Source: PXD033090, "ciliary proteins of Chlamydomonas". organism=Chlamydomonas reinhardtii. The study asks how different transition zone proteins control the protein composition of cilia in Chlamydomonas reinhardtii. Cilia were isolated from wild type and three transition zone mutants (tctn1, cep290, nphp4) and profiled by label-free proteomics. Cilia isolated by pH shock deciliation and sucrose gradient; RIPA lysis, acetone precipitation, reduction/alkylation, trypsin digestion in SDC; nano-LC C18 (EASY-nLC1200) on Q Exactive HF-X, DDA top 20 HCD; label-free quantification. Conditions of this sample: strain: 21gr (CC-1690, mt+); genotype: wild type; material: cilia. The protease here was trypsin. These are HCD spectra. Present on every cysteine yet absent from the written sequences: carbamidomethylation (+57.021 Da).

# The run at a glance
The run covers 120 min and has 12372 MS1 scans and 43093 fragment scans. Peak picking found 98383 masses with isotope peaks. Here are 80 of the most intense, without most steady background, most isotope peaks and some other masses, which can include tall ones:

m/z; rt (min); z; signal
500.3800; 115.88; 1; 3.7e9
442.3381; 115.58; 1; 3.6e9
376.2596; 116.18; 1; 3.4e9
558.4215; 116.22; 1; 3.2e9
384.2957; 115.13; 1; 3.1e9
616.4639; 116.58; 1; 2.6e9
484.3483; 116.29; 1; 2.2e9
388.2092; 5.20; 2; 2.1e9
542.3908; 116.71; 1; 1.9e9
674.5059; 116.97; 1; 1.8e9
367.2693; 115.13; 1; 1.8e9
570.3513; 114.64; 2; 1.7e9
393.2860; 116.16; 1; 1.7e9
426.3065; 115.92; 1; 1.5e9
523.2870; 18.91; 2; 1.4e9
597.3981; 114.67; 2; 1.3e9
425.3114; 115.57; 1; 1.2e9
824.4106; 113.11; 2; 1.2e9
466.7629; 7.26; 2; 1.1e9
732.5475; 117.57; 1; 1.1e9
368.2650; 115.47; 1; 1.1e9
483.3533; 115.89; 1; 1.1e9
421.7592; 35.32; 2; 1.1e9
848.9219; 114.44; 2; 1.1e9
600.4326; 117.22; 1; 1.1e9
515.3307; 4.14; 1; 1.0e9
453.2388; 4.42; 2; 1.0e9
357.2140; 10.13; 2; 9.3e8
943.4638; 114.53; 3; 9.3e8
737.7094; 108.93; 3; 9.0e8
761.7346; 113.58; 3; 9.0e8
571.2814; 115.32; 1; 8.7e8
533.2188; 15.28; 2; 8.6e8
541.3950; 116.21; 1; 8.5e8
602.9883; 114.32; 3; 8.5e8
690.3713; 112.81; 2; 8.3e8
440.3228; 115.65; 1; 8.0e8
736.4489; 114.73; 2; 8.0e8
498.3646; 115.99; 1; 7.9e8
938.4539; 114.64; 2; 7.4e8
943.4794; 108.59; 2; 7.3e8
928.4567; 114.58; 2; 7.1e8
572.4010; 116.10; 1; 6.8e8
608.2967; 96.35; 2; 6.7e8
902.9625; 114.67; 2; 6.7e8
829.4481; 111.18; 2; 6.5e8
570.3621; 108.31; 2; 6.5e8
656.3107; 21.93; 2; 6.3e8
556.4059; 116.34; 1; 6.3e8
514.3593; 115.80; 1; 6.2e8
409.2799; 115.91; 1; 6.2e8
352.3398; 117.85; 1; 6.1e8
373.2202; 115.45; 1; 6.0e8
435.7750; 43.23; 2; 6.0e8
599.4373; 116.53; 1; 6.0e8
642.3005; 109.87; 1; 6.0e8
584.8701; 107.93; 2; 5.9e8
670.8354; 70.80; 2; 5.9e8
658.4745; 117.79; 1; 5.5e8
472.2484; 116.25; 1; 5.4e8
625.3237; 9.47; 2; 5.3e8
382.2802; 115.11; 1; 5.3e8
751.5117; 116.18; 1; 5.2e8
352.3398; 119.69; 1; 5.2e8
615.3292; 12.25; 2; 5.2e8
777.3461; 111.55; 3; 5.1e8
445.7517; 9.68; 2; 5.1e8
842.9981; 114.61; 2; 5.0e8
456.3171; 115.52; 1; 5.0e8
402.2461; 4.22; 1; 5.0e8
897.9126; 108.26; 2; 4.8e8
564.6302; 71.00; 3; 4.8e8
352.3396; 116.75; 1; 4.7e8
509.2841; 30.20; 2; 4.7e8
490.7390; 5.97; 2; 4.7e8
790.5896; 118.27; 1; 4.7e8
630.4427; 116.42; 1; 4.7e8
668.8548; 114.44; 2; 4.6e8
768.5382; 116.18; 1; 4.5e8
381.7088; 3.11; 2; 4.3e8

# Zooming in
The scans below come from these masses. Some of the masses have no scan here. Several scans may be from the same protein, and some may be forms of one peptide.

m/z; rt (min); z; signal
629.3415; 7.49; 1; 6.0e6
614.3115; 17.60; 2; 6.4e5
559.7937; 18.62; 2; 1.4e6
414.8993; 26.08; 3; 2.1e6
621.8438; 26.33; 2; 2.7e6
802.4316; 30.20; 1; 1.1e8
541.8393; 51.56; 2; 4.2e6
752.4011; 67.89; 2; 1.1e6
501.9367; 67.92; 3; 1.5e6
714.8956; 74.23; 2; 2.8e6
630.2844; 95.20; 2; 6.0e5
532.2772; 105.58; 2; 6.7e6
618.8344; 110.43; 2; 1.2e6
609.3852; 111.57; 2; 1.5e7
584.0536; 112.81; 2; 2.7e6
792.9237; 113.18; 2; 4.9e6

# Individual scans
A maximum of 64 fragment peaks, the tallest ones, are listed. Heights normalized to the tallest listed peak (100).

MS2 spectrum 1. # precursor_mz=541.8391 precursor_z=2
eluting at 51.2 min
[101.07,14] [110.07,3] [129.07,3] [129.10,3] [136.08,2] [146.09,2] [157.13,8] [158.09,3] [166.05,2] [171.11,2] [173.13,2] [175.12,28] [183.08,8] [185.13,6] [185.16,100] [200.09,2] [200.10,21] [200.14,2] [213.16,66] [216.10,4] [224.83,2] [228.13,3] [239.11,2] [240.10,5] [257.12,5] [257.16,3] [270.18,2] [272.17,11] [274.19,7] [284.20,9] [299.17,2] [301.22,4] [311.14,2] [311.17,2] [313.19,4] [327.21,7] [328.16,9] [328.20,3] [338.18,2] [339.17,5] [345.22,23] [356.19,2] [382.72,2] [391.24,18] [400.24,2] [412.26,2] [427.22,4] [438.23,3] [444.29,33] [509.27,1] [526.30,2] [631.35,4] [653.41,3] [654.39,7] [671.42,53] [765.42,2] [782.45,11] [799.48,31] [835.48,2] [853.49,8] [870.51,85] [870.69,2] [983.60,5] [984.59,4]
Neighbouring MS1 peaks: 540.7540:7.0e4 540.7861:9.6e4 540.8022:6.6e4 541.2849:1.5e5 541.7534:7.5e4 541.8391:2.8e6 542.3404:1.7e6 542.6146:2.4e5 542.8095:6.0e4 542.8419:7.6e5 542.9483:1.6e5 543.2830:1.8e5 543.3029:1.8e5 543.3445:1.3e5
Fragment ions: 175.12 -> y1, 274.19 -> y2, 345.22 -> y3, 444.29 -> y4, 671.42 -> y6, 799.48 -> y7, 400.24 -> y7++, 870.51 -> y8, 983.60 -> y9, 213.16 -> b2, 284.20 -> b3, 412.26 -> b4, 158.09 -> y1-NH3, 257.16 -> y2-NH3, 328.20 -> y3-NH3, 654.39 -> y6-NH3, 782.45 -> y7-NH3, 853.49 -> y8-NH3, 185.16 -> a2, 157.13 -> LA-CO internal, 171.11 -> VA internal, 185.13 -> LA internal, 200.10 -> AQ internal, 200.14 -> QV-CO internal, 228.13 -> QV internal, 257.12 -> QQ internal, 270.18 -> VVA internal, 313.19 -> LAQ internal, 328.16 -> AQQ internal, 356.19 -> QQV internal, 101.07 -> imm(Q)
Matches:
1) VLAQQVVAVR: confident
Protein: Uncharacterized protein (CHLRE_13g567363v5, A0A2K3CZD8)

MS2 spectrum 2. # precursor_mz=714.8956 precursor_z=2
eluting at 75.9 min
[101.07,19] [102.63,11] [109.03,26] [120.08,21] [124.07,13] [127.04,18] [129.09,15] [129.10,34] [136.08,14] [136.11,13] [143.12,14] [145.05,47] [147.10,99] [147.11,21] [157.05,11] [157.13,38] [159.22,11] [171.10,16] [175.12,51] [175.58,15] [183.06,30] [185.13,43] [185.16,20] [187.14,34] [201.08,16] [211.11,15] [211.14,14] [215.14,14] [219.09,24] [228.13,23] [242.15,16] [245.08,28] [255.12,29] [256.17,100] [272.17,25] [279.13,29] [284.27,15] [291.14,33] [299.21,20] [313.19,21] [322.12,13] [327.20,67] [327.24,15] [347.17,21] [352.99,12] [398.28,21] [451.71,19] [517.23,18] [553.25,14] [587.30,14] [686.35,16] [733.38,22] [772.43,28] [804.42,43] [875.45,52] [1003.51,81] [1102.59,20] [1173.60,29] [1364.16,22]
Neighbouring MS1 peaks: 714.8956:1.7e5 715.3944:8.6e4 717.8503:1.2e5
Fragment ions: 175.12 -> y1, 733.38 -> y7, 804.42 -> y8, 875.45 -> y9, 1003.51 -> y10, 1102.59 -> y11, 185.13 -> b2, 256.17 -> b3, 327.20 -> b4, 157.13 -> a2, 299.21 -> a4, 242.15 -> AAV internal, 101.07 -> imm(Q)
Matches:
1) ALAAVQAASGTLAER: confident
Protein: Uncharacterized protein (CHLRE_13g567363v5, A0A2K3CZD8)

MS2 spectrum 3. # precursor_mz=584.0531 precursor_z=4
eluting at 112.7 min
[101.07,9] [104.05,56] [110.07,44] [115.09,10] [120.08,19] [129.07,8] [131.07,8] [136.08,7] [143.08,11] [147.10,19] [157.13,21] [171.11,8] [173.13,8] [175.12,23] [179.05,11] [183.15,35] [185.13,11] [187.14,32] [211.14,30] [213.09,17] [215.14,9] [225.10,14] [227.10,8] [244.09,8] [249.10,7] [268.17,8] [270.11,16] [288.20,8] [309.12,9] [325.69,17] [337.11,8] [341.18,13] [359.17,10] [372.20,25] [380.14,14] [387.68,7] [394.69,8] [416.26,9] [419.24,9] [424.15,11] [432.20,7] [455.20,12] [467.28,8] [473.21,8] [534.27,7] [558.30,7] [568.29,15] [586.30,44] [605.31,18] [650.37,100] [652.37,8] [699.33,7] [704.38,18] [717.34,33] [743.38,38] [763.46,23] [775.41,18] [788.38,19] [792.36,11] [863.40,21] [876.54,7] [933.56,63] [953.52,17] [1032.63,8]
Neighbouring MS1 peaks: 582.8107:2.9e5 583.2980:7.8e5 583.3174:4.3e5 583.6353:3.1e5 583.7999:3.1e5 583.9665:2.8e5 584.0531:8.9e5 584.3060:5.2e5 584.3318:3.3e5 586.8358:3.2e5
Fragment ions: 175.12 -> y1, 288.20 -> y2, 416.26 -> y3, 650.37 -> y5, 325.69 -> y5++, 763.46 -> y6, 876.54 -> y7, 933.56 -> y8, 467.28 -> y8++, 1032.63 -> y9, 225.10 -> b2, 473.21 -> b4, 586.30 -> b5, 717.34 -> b6, 359.17 -> b6++, 788.38 -> b7, 394.69 -> b7++, 455.20 -> b4-H2O, 568.29 -> b5-H2O, 699.33 -> b6-H2O, 558.30 -> a5, 115.09 -> AA-CO internal, 129.07 -> AG internal, 143.08 -> AA internal, 171.11 -> GL internal, 183.15 -> LP-CO internal, 187.14 -> TL-CO internal, 211.14 -> LP internal, 213.09 -> PD internal, 215.14 -> TL internal, 244.09 -> AGD internal, 270.11 -> DGP internal, 101.07 -> imm(Q), 104.05 -> imm(M), 110.07 -> imm(H), 120.08 -> imm(F)
Matches:
1) HSFTLMAAGDGPDVGLLPHQLR with an M+1 precursor: confident
Protein: Uncharacterized protein (CHLRE_13g567363v5, A0A2K3CZD8)

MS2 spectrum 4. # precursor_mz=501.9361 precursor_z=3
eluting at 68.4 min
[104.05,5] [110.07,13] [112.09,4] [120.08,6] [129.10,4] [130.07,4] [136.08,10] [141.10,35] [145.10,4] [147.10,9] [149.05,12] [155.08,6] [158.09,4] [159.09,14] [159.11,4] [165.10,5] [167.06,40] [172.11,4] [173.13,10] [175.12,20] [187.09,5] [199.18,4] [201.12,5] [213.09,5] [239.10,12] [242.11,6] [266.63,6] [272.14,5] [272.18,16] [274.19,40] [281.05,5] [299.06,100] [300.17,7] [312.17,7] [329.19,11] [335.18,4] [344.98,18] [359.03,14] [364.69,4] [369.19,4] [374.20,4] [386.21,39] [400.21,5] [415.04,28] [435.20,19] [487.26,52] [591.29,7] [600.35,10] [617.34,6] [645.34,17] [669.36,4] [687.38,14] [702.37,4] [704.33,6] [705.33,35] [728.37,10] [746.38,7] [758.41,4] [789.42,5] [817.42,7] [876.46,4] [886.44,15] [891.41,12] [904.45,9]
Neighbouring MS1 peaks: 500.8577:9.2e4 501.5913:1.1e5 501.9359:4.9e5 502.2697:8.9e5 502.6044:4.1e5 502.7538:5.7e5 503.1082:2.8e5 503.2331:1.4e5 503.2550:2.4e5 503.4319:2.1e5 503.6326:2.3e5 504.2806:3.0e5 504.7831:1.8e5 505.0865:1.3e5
Fragment ions: 175.12 -> y1, 329.19 -> y3, 165.10 -> y3++, 386.21 -> y4, 487.26 -> y5, 600.35 -> y6, 687.38 -> y7, 758.41 -> y8, 272.14 -> b2, 435.20 -> b3, 266.63 -> b4++, 645.34 -> b5, 746.38 -> b6, 817.42 -> b7, 904.45 -> b8, 158.09 -> y1-NH3, 312.17 -> y3-NH3, 369.19 -> y4-NH3, 669.36 -> y7-H2O, 335.18 -> y7-H2O++, 728.37 -> b6-H2O, 364.69 -> b6-H2O++, 400.21 -> b7-H2O++, 886.44 -> b8-H2O, 617.34 -> a5, 789.42 -> a7, 876.46 -> a8, 112.09 -> imm(R-NH3), 136.08 -> imm(Y)
Matches:
1) DRYPLTASLTGPGR: confident
Protein: Uncharacterized protein (CHLRE_13g567363v5, A0A2K3CZD8)

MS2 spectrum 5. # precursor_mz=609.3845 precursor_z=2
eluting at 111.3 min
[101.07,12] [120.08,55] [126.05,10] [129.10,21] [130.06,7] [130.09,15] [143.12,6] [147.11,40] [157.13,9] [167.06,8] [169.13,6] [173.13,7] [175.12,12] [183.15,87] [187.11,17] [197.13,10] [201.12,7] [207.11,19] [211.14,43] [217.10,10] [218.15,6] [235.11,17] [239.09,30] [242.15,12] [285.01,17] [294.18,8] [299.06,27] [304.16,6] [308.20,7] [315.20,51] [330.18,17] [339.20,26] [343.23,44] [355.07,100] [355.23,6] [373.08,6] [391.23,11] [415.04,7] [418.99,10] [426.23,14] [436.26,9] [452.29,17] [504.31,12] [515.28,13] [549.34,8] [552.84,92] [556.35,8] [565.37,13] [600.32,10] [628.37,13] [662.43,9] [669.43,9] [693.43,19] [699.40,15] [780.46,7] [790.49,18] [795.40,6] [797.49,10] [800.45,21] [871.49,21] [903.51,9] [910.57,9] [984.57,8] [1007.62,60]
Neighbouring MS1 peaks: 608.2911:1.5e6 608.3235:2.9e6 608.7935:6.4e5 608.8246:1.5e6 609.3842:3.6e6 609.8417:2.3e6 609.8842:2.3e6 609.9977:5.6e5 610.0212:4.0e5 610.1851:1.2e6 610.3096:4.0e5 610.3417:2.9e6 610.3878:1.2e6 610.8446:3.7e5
Fragment ions: 147.11 -> y1, 218.15 -> y2, 315.20 -> y3, 556.35 -> y5, 669.43 -> y6, 797.49 -> y7, 910.57 -> y8, 1007.62 -> y9, 504.31 -> y9++, 552.84 -> y10++, 211.14 -> b2, 308.20 -> b3, 549.34 -> b5, 662.43 -> b6, 129.10 -> y1-H2O, 130.09 -> y1-NH3, 201.12 -> y2-NH3, 426.23 -> y4-NH3, 780.46 -> y7-NH3, 183.15 -> a2, 339.20 -> PLQ internal, 355.23 -> LQL internal, 436.26 -> PPLQ internal, 452.29 -> PLQL internal, 565.37 -> PLQLL internal, 693.43 -> PLQLLQ internal, 101.07 -> imm(Q)
Matches:
1) LPPLQLLQPAK: confident
Protein: Uncharacterized protein (CHLRE_13g567363v5, A0A2K3CZD8)
Probably co-isolated: FSLATALGDPVK/2 at m/z 609.84, with 235.11 -> b2, 343.23 -> y3, 515.28 -> y5, 628.37 -> y6, 699.40 -> y7, 800.45 -> y8, 871.49 -> y9, 984.57 -> y10

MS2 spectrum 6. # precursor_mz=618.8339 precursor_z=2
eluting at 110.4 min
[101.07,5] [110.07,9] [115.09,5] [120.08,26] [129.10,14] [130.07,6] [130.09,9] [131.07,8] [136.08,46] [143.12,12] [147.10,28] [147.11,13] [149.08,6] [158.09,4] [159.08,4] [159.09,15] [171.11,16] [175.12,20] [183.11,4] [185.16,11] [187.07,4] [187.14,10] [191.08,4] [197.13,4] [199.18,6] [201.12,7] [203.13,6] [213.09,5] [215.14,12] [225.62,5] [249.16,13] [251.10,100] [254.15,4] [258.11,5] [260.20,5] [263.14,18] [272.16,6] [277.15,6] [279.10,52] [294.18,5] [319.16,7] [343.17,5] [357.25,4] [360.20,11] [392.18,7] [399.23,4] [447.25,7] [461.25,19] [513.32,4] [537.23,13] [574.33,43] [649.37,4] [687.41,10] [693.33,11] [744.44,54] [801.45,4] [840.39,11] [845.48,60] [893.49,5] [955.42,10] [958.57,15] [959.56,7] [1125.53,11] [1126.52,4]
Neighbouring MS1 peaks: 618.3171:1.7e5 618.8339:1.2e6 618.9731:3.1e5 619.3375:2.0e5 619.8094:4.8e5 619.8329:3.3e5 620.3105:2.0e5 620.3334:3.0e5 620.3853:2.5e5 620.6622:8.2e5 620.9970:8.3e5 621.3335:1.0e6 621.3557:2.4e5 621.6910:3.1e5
Fragment ions: 175.12 -> y1, 360.20 -> y4, 461.25 -> y5, 574.33 -> y6, 687.41 -> y7, 744.44 -> y8, 845.48 -> y9, 958.57 -> y10, 279.10 -> b2, 392.18 -> b3, 158.09 -> y1-NH3, 343.17 -> y4-NH3, 251.10 -> a2, 143.12 -> GI-CO internal, 159.08 -> TG internal, 171.11 -> GI internal, 187.14 -> LT-CO internal, 197.13 -> LT-H2O internal, 215.14 -> LT internal, 249.16 -> YL-CO internal, 254.15 -> LTG-H2O internal, 272.16 -> LTG internal, 277.15 -> YL internal, 136.08 -> imm(Y)
Matches:
1) DYLTGIITGGAR: confident
Protein: Uncharacterized protein (CHLRE_06g291850v5, A0A2K3DQB9)

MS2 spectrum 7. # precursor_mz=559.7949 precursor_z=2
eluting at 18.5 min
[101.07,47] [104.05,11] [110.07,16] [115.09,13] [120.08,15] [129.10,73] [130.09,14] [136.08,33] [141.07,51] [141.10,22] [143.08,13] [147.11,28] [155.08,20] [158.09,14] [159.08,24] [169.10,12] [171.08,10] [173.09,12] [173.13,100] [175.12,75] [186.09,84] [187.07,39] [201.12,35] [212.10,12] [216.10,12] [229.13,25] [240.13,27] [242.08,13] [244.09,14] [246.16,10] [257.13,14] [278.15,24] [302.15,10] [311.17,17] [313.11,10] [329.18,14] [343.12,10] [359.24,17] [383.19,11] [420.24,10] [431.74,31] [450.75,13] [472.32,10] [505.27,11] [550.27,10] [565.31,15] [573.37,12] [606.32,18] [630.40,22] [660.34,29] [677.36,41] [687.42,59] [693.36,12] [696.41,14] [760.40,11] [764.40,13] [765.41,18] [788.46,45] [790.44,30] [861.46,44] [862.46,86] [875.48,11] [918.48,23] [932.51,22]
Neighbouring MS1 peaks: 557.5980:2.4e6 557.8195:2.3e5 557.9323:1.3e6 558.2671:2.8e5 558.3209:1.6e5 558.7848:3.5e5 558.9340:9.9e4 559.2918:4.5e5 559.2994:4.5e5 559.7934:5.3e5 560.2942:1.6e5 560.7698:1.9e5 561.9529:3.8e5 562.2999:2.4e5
Fragment ions: 175.12 -> y1, 246.16 -> y2, 359.24 -> y3, 472.32 -> y4, 573.37 -> y5, 630.40 -> y6, 687.42 -> y7, 788.46 -> y8, 932.51 -> y10, 187.07 -> b2, 244.09 -> b3, 158.09 -> y1-NH3, 229.13 -> y2-NH3, 313.11 -> b4-H2O, 159.08 -> a2, 216.10 -> a3, 329.18 -> GGTI internal
Matches:
1) ADGSTGGTILAR: confident
Protein: Uncharacterized protein (CHLRE_06g291850v5, A0A2K3DQB9)

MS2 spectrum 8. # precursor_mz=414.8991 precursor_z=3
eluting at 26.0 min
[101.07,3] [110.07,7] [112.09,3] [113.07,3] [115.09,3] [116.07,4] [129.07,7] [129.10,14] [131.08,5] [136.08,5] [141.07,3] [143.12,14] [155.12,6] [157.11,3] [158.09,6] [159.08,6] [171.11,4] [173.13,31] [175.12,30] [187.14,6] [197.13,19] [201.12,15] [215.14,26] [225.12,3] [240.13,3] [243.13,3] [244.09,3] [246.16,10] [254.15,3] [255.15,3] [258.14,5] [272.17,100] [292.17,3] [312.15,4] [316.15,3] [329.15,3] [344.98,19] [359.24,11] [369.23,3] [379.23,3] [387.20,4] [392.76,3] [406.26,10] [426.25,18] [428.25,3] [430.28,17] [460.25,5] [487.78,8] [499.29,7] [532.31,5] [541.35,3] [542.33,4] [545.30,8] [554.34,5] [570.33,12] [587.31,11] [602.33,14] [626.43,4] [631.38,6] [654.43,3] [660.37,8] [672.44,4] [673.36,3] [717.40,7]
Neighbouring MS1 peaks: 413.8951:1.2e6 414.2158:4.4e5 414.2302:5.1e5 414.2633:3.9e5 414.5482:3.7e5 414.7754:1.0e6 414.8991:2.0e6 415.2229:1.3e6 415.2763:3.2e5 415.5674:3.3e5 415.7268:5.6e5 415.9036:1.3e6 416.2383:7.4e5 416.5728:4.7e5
Fragment ions: 175.12 -> y1, 246.16 -> y2, 359.24 -> y3, 430.28 -> y4, 545.30 -> y5, 602.33 -> y6, 673.36 -> y7, 428.25 -> b4, 499.29 -> b5, 570.33 -> b6, 157.11 -> y1-H2O, 158.09 -> y1-NH3, 542.33 -> a6, 244.09 -> AGD internal, 329.15 -> DAAA internal, 112.09 -> imm(R-NH3)
Matches:
1) KLDAAAAGDAIAR: confident
Protein: Uncharacterized protein (CHLRE_13g567363v5, A0A2K3CZD8)

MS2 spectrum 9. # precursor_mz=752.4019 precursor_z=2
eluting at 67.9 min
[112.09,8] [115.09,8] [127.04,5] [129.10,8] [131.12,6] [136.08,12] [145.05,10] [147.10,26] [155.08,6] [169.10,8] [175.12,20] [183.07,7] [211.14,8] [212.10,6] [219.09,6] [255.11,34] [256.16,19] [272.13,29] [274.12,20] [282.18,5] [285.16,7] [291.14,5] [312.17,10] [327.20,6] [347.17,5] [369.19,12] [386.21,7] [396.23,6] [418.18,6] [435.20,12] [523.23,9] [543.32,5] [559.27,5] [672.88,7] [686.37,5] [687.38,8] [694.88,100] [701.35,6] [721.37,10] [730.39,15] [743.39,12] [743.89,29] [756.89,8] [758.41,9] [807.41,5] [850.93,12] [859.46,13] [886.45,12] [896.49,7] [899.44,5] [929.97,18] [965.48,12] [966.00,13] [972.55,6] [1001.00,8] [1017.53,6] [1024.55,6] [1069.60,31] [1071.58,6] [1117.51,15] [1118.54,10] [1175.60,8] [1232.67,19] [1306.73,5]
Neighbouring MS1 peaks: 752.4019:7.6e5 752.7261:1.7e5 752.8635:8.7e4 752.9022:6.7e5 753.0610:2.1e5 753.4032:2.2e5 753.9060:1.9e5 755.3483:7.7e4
The same neutral mass as scan 4, in a different charge state and at about the same time. Recurring here: scan 4's b2, b3, y1, y4, y7 and y8.
Fragment ions: 175.12 -> y1, 386.21 -> y4, 687.38 -> y7, 758.41 -> y8, 859.46 -> y9, 972.55 -> y10, 1069.60 -> y11, 1232.67 -> y12, 694.88 -> y13++, 272.13 -> b2, 435.20 -> b3, 1017.53 -> b9, 1175.60 -> b11, 312.17 -> y3-NH3, 369.19 -> y4-NH3, 686.37 -> y13-NH3++, 255.11 -> b2-NH3, 418.18 -> b3-NH3, 886.45 -> b8-H2O, 743.39 -> prec-H2O++, 743.89 -> prec-NH3++, 155.08 -> GP internal, 211.14 -> PL internal, 212.10 -> GPG internal, 112.09 -> imm(R-NH3), 136.08 -> imm(Y)
Matches:
1) DRYPLTASLTGPGR: confident
Protein: Uncharacterized protein (CHLRE_13g567363v5, A0A2K3CZD8)

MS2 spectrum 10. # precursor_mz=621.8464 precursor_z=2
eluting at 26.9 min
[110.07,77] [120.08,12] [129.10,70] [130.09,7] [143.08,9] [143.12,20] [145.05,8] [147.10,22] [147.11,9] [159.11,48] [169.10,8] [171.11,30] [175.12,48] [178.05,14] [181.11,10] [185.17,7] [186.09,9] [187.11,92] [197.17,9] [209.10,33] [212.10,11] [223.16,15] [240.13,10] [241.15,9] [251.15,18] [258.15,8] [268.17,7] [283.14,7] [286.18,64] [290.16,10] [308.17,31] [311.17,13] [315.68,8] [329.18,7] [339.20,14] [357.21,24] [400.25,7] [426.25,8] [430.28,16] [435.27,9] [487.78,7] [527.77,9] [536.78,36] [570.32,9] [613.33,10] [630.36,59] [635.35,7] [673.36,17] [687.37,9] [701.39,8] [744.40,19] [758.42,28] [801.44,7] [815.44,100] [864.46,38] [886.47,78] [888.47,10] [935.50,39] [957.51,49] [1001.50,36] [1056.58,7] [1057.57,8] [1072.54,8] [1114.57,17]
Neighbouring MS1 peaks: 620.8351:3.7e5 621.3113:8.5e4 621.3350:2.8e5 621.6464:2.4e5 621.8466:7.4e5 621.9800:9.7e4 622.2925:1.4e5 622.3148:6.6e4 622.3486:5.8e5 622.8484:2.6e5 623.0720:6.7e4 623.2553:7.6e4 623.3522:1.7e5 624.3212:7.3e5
Same neutral mass as scan 8, at another charge. The peaks in common include scan 8's b6, y1, y4 and y7.
Fragment ions: 175.12 -> y1, 430.28 -> y4, 673.36 -> y7, 744.40 -> y8, 815.44 -> y9, 886.47 -> y10, 1001.50 -> y11, 1114.57 -> y12, 357.21 -> b3, 570.32 -> b6, 339.20 -> b3-H2O, 613.33 -> prec-NH3++
Matches:
1) KLDAAAAGDAIAR: confident
Protein: Uncharacterized protein (CHLRE_13g567363v5, A0A2K3CZD8)
Probably co-isolated: SVVAAGGAPSATVR/2 at m/z 621.84, with 187.11 -> b2, 286.18 -> b3, 630.36 -> y6, 701.39 -> y7, 957.51 -> y11, 1056.58 -> y12

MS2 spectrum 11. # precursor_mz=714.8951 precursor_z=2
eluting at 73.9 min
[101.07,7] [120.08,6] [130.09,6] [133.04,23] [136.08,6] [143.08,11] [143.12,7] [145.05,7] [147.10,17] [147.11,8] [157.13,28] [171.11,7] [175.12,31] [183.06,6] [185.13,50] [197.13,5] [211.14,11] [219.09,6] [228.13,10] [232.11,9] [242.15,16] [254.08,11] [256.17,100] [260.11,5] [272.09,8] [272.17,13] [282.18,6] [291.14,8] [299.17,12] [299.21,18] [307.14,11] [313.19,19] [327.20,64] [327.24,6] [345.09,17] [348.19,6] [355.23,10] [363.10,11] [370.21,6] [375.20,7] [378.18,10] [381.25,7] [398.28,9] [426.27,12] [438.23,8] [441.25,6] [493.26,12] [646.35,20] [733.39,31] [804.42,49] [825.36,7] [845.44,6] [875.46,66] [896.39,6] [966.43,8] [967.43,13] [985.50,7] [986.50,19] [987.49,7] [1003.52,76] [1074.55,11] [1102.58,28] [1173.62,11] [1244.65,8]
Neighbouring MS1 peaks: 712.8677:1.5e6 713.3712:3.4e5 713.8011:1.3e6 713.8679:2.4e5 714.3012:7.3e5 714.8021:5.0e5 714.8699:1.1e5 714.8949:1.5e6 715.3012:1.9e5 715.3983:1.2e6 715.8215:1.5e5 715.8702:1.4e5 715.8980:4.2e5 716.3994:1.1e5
The same precursor as scan 2, but 2 min earlier. Recurring here: scan 2's b3, b4, y1, y7, y8, y9, y10 and y11.
Fragment ions: 175.12 -> y1, 375.20 -> y3, 646.35 -> y6, 733.39 -> y7, 804.42 -> y8, 875.46 -> y9, 438.23 -> y9++, 1003.52 -> y10, 1102.58 -> y11, 1173.62 -> y12, 185.13 -> b2, 256.17 -> b3, 327.20 -> b4, 426.27 -> b5, 985.50 -> y10-H2O, 986.50 -> y10-NH3, 493.26 -> y10-H2O++, 157.13 -> a2, 299.21 -> a4, 143.08 -> AA internal, 143.12 -> AV-CO internal, 171.11 -> AV internal, 228.13 -> VQ internal, 242.15 -> AAV internal, 299.17 -> AVQ internal, 355.23 -> LAAV internal, 370.21 -> AAVQ internal, 101.07 -> imm(Q)
Matches:
1) ALAAVQAASGTLAER: confident
Protein: Uncharacterized protein (CHLRE_13g567363v5, A0A2K3CZD8)

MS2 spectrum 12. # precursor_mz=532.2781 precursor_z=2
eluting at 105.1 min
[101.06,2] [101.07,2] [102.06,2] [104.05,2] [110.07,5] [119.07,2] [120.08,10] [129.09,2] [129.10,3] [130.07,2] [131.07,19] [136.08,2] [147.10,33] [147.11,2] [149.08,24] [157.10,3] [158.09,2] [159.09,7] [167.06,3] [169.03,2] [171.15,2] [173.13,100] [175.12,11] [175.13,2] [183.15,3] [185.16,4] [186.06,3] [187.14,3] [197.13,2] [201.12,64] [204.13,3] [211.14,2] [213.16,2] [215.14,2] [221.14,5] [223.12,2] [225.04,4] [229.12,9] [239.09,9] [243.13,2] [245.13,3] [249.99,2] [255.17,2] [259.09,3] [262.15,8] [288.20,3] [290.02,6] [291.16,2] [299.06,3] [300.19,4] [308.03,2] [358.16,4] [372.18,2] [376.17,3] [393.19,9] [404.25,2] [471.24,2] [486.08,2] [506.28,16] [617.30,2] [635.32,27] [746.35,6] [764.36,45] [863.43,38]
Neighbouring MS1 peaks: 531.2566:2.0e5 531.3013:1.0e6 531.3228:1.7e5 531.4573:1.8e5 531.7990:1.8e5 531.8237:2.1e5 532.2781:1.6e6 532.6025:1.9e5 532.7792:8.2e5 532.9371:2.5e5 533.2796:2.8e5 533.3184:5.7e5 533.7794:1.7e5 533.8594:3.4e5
Fragment ions: 175.12 -> y1, 262.15 -> y2, 393.19 -> y3, 506.28 -> y4, 635.32 -> y5, 764.36 -> y6, 863.43 -> y7, 201.12 -> b2, 300.19 -> b3, 158.09 -> y1-NH3, 245.13 -> y2-NH3, 376.17 -> y3-NH3, 617.30 -> y5-H2O, 746.35 -> y6-H2O, 173.13 -> a2, 185.16 -> LV-CO internal, 213.16 -> LV internal, 215.14 -> EL-CO internal, 229.12 -> VE internal, 243.13 -> EL internal, 259.09 -> EE internal, 358.16 -> VEE internal, 372.18 -> EEL internal, 471.24 -> LVEE internal, 102.06 -> imm(E), 104.05 -> imm(M)
Matches:
1) SLVEELMSR: confident
Protein: Uncharacterized protein (CHLRE_13g567363v5, A0A2K3CZD8)

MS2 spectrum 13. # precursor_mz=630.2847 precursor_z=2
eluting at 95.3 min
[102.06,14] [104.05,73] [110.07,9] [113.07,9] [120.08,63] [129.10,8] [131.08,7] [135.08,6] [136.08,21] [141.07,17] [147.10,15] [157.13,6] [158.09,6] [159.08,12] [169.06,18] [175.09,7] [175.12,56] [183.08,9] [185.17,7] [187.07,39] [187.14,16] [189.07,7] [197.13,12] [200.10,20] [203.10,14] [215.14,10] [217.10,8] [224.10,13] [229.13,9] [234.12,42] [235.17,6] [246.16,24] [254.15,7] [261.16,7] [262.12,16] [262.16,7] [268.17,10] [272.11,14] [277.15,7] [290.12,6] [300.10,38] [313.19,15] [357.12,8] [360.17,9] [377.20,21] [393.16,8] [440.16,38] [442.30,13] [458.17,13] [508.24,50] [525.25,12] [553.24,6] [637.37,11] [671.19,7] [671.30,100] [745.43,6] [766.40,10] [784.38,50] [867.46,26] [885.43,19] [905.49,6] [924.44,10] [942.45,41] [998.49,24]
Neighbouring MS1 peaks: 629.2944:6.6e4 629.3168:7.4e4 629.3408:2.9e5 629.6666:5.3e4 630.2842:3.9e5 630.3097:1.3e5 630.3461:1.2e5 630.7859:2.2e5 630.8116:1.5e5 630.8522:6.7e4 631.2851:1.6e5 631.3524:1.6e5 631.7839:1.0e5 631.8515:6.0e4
Fragment ions: 175.12 -> y1, 246.16 -> y2, 377.20 -> y3, 508.24 -> y4, 671.30 -> y5, 784.38 -> y6, 885.43 -> y7, 942.45 -> y8, 187.07 -> b2, 158.09 -> y1-NH3, 229.13 -> y2-NH3, 360.17 -> y3-NH3, 924.44 -> y8-H2O, 169.06 -> b2-H2O, 300.10 -> b3-H2O, 357.12 -> b4-H2O, 458.17 -> b5-H2O, 102.06 -> a1, 159.08 -> a2, 290.12 -> a3, 187.14 -> TL-CO internal, 189.07 -> GM internal, 197.13 -> TL-H2O internal, 215.14 -> TL internal, 277.15 -> LY internal, 104.05 -> imm(M), 136.08 -> imm(Y)
Matches:
1) EGMGTLYMMAR: confident
Protein: Uncharacterized protein (CHLRE_13g567363v5, A0A2K3CZD8)

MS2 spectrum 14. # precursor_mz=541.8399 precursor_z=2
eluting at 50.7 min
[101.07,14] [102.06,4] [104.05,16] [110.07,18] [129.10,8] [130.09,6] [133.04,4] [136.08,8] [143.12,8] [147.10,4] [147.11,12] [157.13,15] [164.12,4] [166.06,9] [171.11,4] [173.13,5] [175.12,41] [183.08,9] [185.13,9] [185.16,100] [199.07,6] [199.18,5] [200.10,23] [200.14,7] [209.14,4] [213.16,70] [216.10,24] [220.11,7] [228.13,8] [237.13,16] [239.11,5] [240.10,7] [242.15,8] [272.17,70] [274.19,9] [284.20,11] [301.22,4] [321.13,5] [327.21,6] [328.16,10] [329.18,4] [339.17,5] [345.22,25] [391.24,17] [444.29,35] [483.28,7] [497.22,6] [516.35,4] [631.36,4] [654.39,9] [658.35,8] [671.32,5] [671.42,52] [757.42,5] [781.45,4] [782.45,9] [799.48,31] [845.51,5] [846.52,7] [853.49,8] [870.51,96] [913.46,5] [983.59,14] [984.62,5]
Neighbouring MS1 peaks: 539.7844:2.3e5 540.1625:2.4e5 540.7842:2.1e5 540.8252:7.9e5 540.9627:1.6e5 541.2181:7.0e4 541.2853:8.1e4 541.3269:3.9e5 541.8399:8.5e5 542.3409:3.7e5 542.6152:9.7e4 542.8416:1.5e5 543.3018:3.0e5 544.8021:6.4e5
The same precursor as scan 1. The peaks in common include scan 1's y1, y2, y3, y4, y6, y7, y8 and y9.
Fragment ions: 175.12 -> y1, 274.19 -> y2, 345.22 -> y3, 444.29 -> y4, 671.42 -> y6, 799.48 -> y7, 870.51 -> y8, 983.59 -> y9, 213.16 -> b2, 284.20 -> b3, 654.39 -> y6-NH3, 782.45 -> y7-NH3, 853.49 -> y8-NH3, 185.16 -> a2, 143.12 -> VA-CO internal, 157.13 -> LA-CO internal, 171.11 -> VA internal, 185.13 -> LA internal, 200.10 -> AQ internal, 200.14 -> QV-CO internal, 228.13 -> QV internal, 328.16 -> AQQ internal, 101.07 -> imm(Q)
Matches:
1) VLAQQVVAVR: confident
Protein: Uncharacterized protein (CHLRE_13g567363v5, A0A2K3CZD8)

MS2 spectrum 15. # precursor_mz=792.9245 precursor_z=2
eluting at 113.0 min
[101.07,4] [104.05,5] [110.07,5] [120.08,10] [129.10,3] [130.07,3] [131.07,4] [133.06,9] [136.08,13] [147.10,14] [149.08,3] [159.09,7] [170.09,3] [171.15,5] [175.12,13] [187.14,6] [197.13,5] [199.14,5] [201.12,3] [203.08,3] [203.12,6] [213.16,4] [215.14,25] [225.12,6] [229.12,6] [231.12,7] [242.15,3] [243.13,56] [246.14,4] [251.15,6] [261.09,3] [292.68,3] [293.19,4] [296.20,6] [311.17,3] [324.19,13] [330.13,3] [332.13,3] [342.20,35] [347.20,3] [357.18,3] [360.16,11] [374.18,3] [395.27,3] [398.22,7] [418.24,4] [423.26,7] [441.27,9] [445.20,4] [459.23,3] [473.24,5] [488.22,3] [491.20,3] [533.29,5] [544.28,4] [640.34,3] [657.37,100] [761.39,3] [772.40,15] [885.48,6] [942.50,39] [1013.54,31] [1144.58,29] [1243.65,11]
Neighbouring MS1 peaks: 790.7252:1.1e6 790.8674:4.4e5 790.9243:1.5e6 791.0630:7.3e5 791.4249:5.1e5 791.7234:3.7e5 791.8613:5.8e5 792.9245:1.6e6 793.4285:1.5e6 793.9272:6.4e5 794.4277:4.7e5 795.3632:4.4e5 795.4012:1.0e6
Fragment ions: 175.12 -> y1, 347.20 -> y3, 418.24 -> y4, 657.37 -> y7, 772.40 -> y8, 885.48 -> y9, 942.50 -> y10, 1013.54 -> y11, 1144.58 -> y12, 1243.65 -> y13, 243.13 -> b2, 342.20 -> b3, 441.27 -> b4, 640.34 -> y7-NH3, 225.12 -> b2-H2O, 324.19 -> b3-H2O, 423.26 -> b4-H2O, 215.14 -> a2, 171.15 -> VV-CO internal, 199.14 -> VV internal, 201.12 -> LD-CO internal, 203.08 -> MA internal, 203.12 -> VM-CO internal, 213.16 -> LV internal, 229.12 -> LD internal, 231.12 -> VM internal, 242.15 -> AGL internal, 311.17 -> PAAA internal, 357.18 -> AGLD internal, 104.05 -> imm(M)
Matches:
1) ELVVMAGLDPAAAATR: confident
Protein: Uncharacterized protein (CHLRE_13g567363v5, A0A2K3CZD8)

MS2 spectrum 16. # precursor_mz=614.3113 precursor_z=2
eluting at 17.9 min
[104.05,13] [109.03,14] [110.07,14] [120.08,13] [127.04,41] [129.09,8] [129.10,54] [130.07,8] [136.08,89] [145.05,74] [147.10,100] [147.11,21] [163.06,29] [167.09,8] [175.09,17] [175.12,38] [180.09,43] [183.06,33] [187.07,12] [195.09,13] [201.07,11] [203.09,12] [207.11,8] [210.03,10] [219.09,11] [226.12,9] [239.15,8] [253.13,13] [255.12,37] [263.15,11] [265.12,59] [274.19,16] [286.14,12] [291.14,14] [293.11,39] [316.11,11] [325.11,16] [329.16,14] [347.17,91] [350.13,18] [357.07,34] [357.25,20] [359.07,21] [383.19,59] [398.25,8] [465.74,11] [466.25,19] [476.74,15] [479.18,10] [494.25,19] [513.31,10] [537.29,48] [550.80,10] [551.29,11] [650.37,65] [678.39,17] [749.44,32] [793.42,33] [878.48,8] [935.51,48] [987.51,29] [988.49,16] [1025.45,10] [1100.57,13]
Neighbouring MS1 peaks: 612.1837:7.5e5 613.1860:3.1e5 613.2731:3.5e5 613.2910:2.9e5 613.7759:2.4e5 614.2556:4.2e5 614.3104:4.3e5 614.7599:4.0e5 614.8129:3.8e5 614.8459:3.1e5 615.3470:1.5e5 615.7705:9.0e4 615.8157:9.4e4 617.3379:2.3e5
Fragment ions: 253.13 -> y2, 466.25 -> y4, 537.29 -> y5, 650.37 -> y6, 749.44 -> y7, 878.48 -> y8, 935.51 -> y9, 293.11 -> b2, 350.13 -> b3, 479.18 -> b4, 265.12 -> a2, 286.14 -> GEV internal, 316.11 -> EGE internal, 398.25 -> LAGR internal, 110.07 -> imm(H), 136.08 -> imm(Y)
Matches:
1) YEGEVLAGRPH: confident
Protein: Uncharacterized protein (CHLRE_13g567363v5, A0A2K3CZD8)

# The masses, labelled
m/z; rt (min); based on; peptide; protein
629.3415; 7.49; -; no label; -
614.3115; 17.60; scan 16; YEGEVLAGRPH; Uncharacterized protein (A0A2K3CZD8)
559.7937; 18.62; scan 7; ADGSTGGTILAR; Uncharacterized protein (A0A2K3DQB9)
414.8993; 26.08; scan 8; KLDAAAAGDAIAR; Uncharacterized protein (A0A2K3CZD8)
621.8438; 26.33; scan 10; KLDAAAAGDAIAR; Uncharacterized protein (A0A2K3CZD8)
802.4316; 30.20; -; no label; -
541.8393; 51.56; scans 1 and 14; VLAQQVVAVR; Uncharacterized protein (A0A2K3CZD8)
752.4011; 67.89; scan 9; DRYPLTASLTGPGR; Uncharacterized protein (A0A2K3CZD8)
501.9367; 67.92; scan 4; DRYPLTASLTGPGR; Uncharacterized protein (A0A2K3CZD8)
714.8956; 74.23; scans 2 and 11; ALAAVQAASGTLAER; Uncharacterized protein (A0A2K3CZD8)
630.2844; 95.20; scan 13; EGMGTLYMMAR; Uncharacterized protein (A0A2K3CZD8)
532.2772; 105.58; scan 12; SLVEELMSR; Uncharacterized protein (A0A2K3CZD8)
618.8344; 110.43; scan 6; DYLTGIITGGAR; Uncharacterized protein (A0A2K3DQB9)
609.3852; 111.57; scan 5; LPPLQLLQPAK; Uncharacterized protein (A0A2K3CZD8)
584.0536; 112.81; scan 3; HSFTLMAAGDGPDVGLLPHQLR with an M+1 precursor; Uncharacterized protein (A0A2K3CZD8)
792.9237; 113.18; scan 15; ELVVMAGLDPAAAATR; Uncharacterized protein (A0A2K3CZD8)

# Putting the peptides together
- Scans 1, 2, 3, 4, 5, 8, 9, 10, 11, 12, 13, 14, 15 and 16: 10 peptides of Uncharacterized protein (CHLRE_13g567363v5, A0A2K3CZD8). These scans cover residues 76-89, 104-114, 172-182, 223-256, 266-280 and 287-333 of its 490 residues.
- Scans 6 and 7: 2 peptides of Uncharacterized protein (CHLRE_06g291850v5, A0A2K3DQB9). These scans cover residues 138-149 and 232-243 of its 860 residues.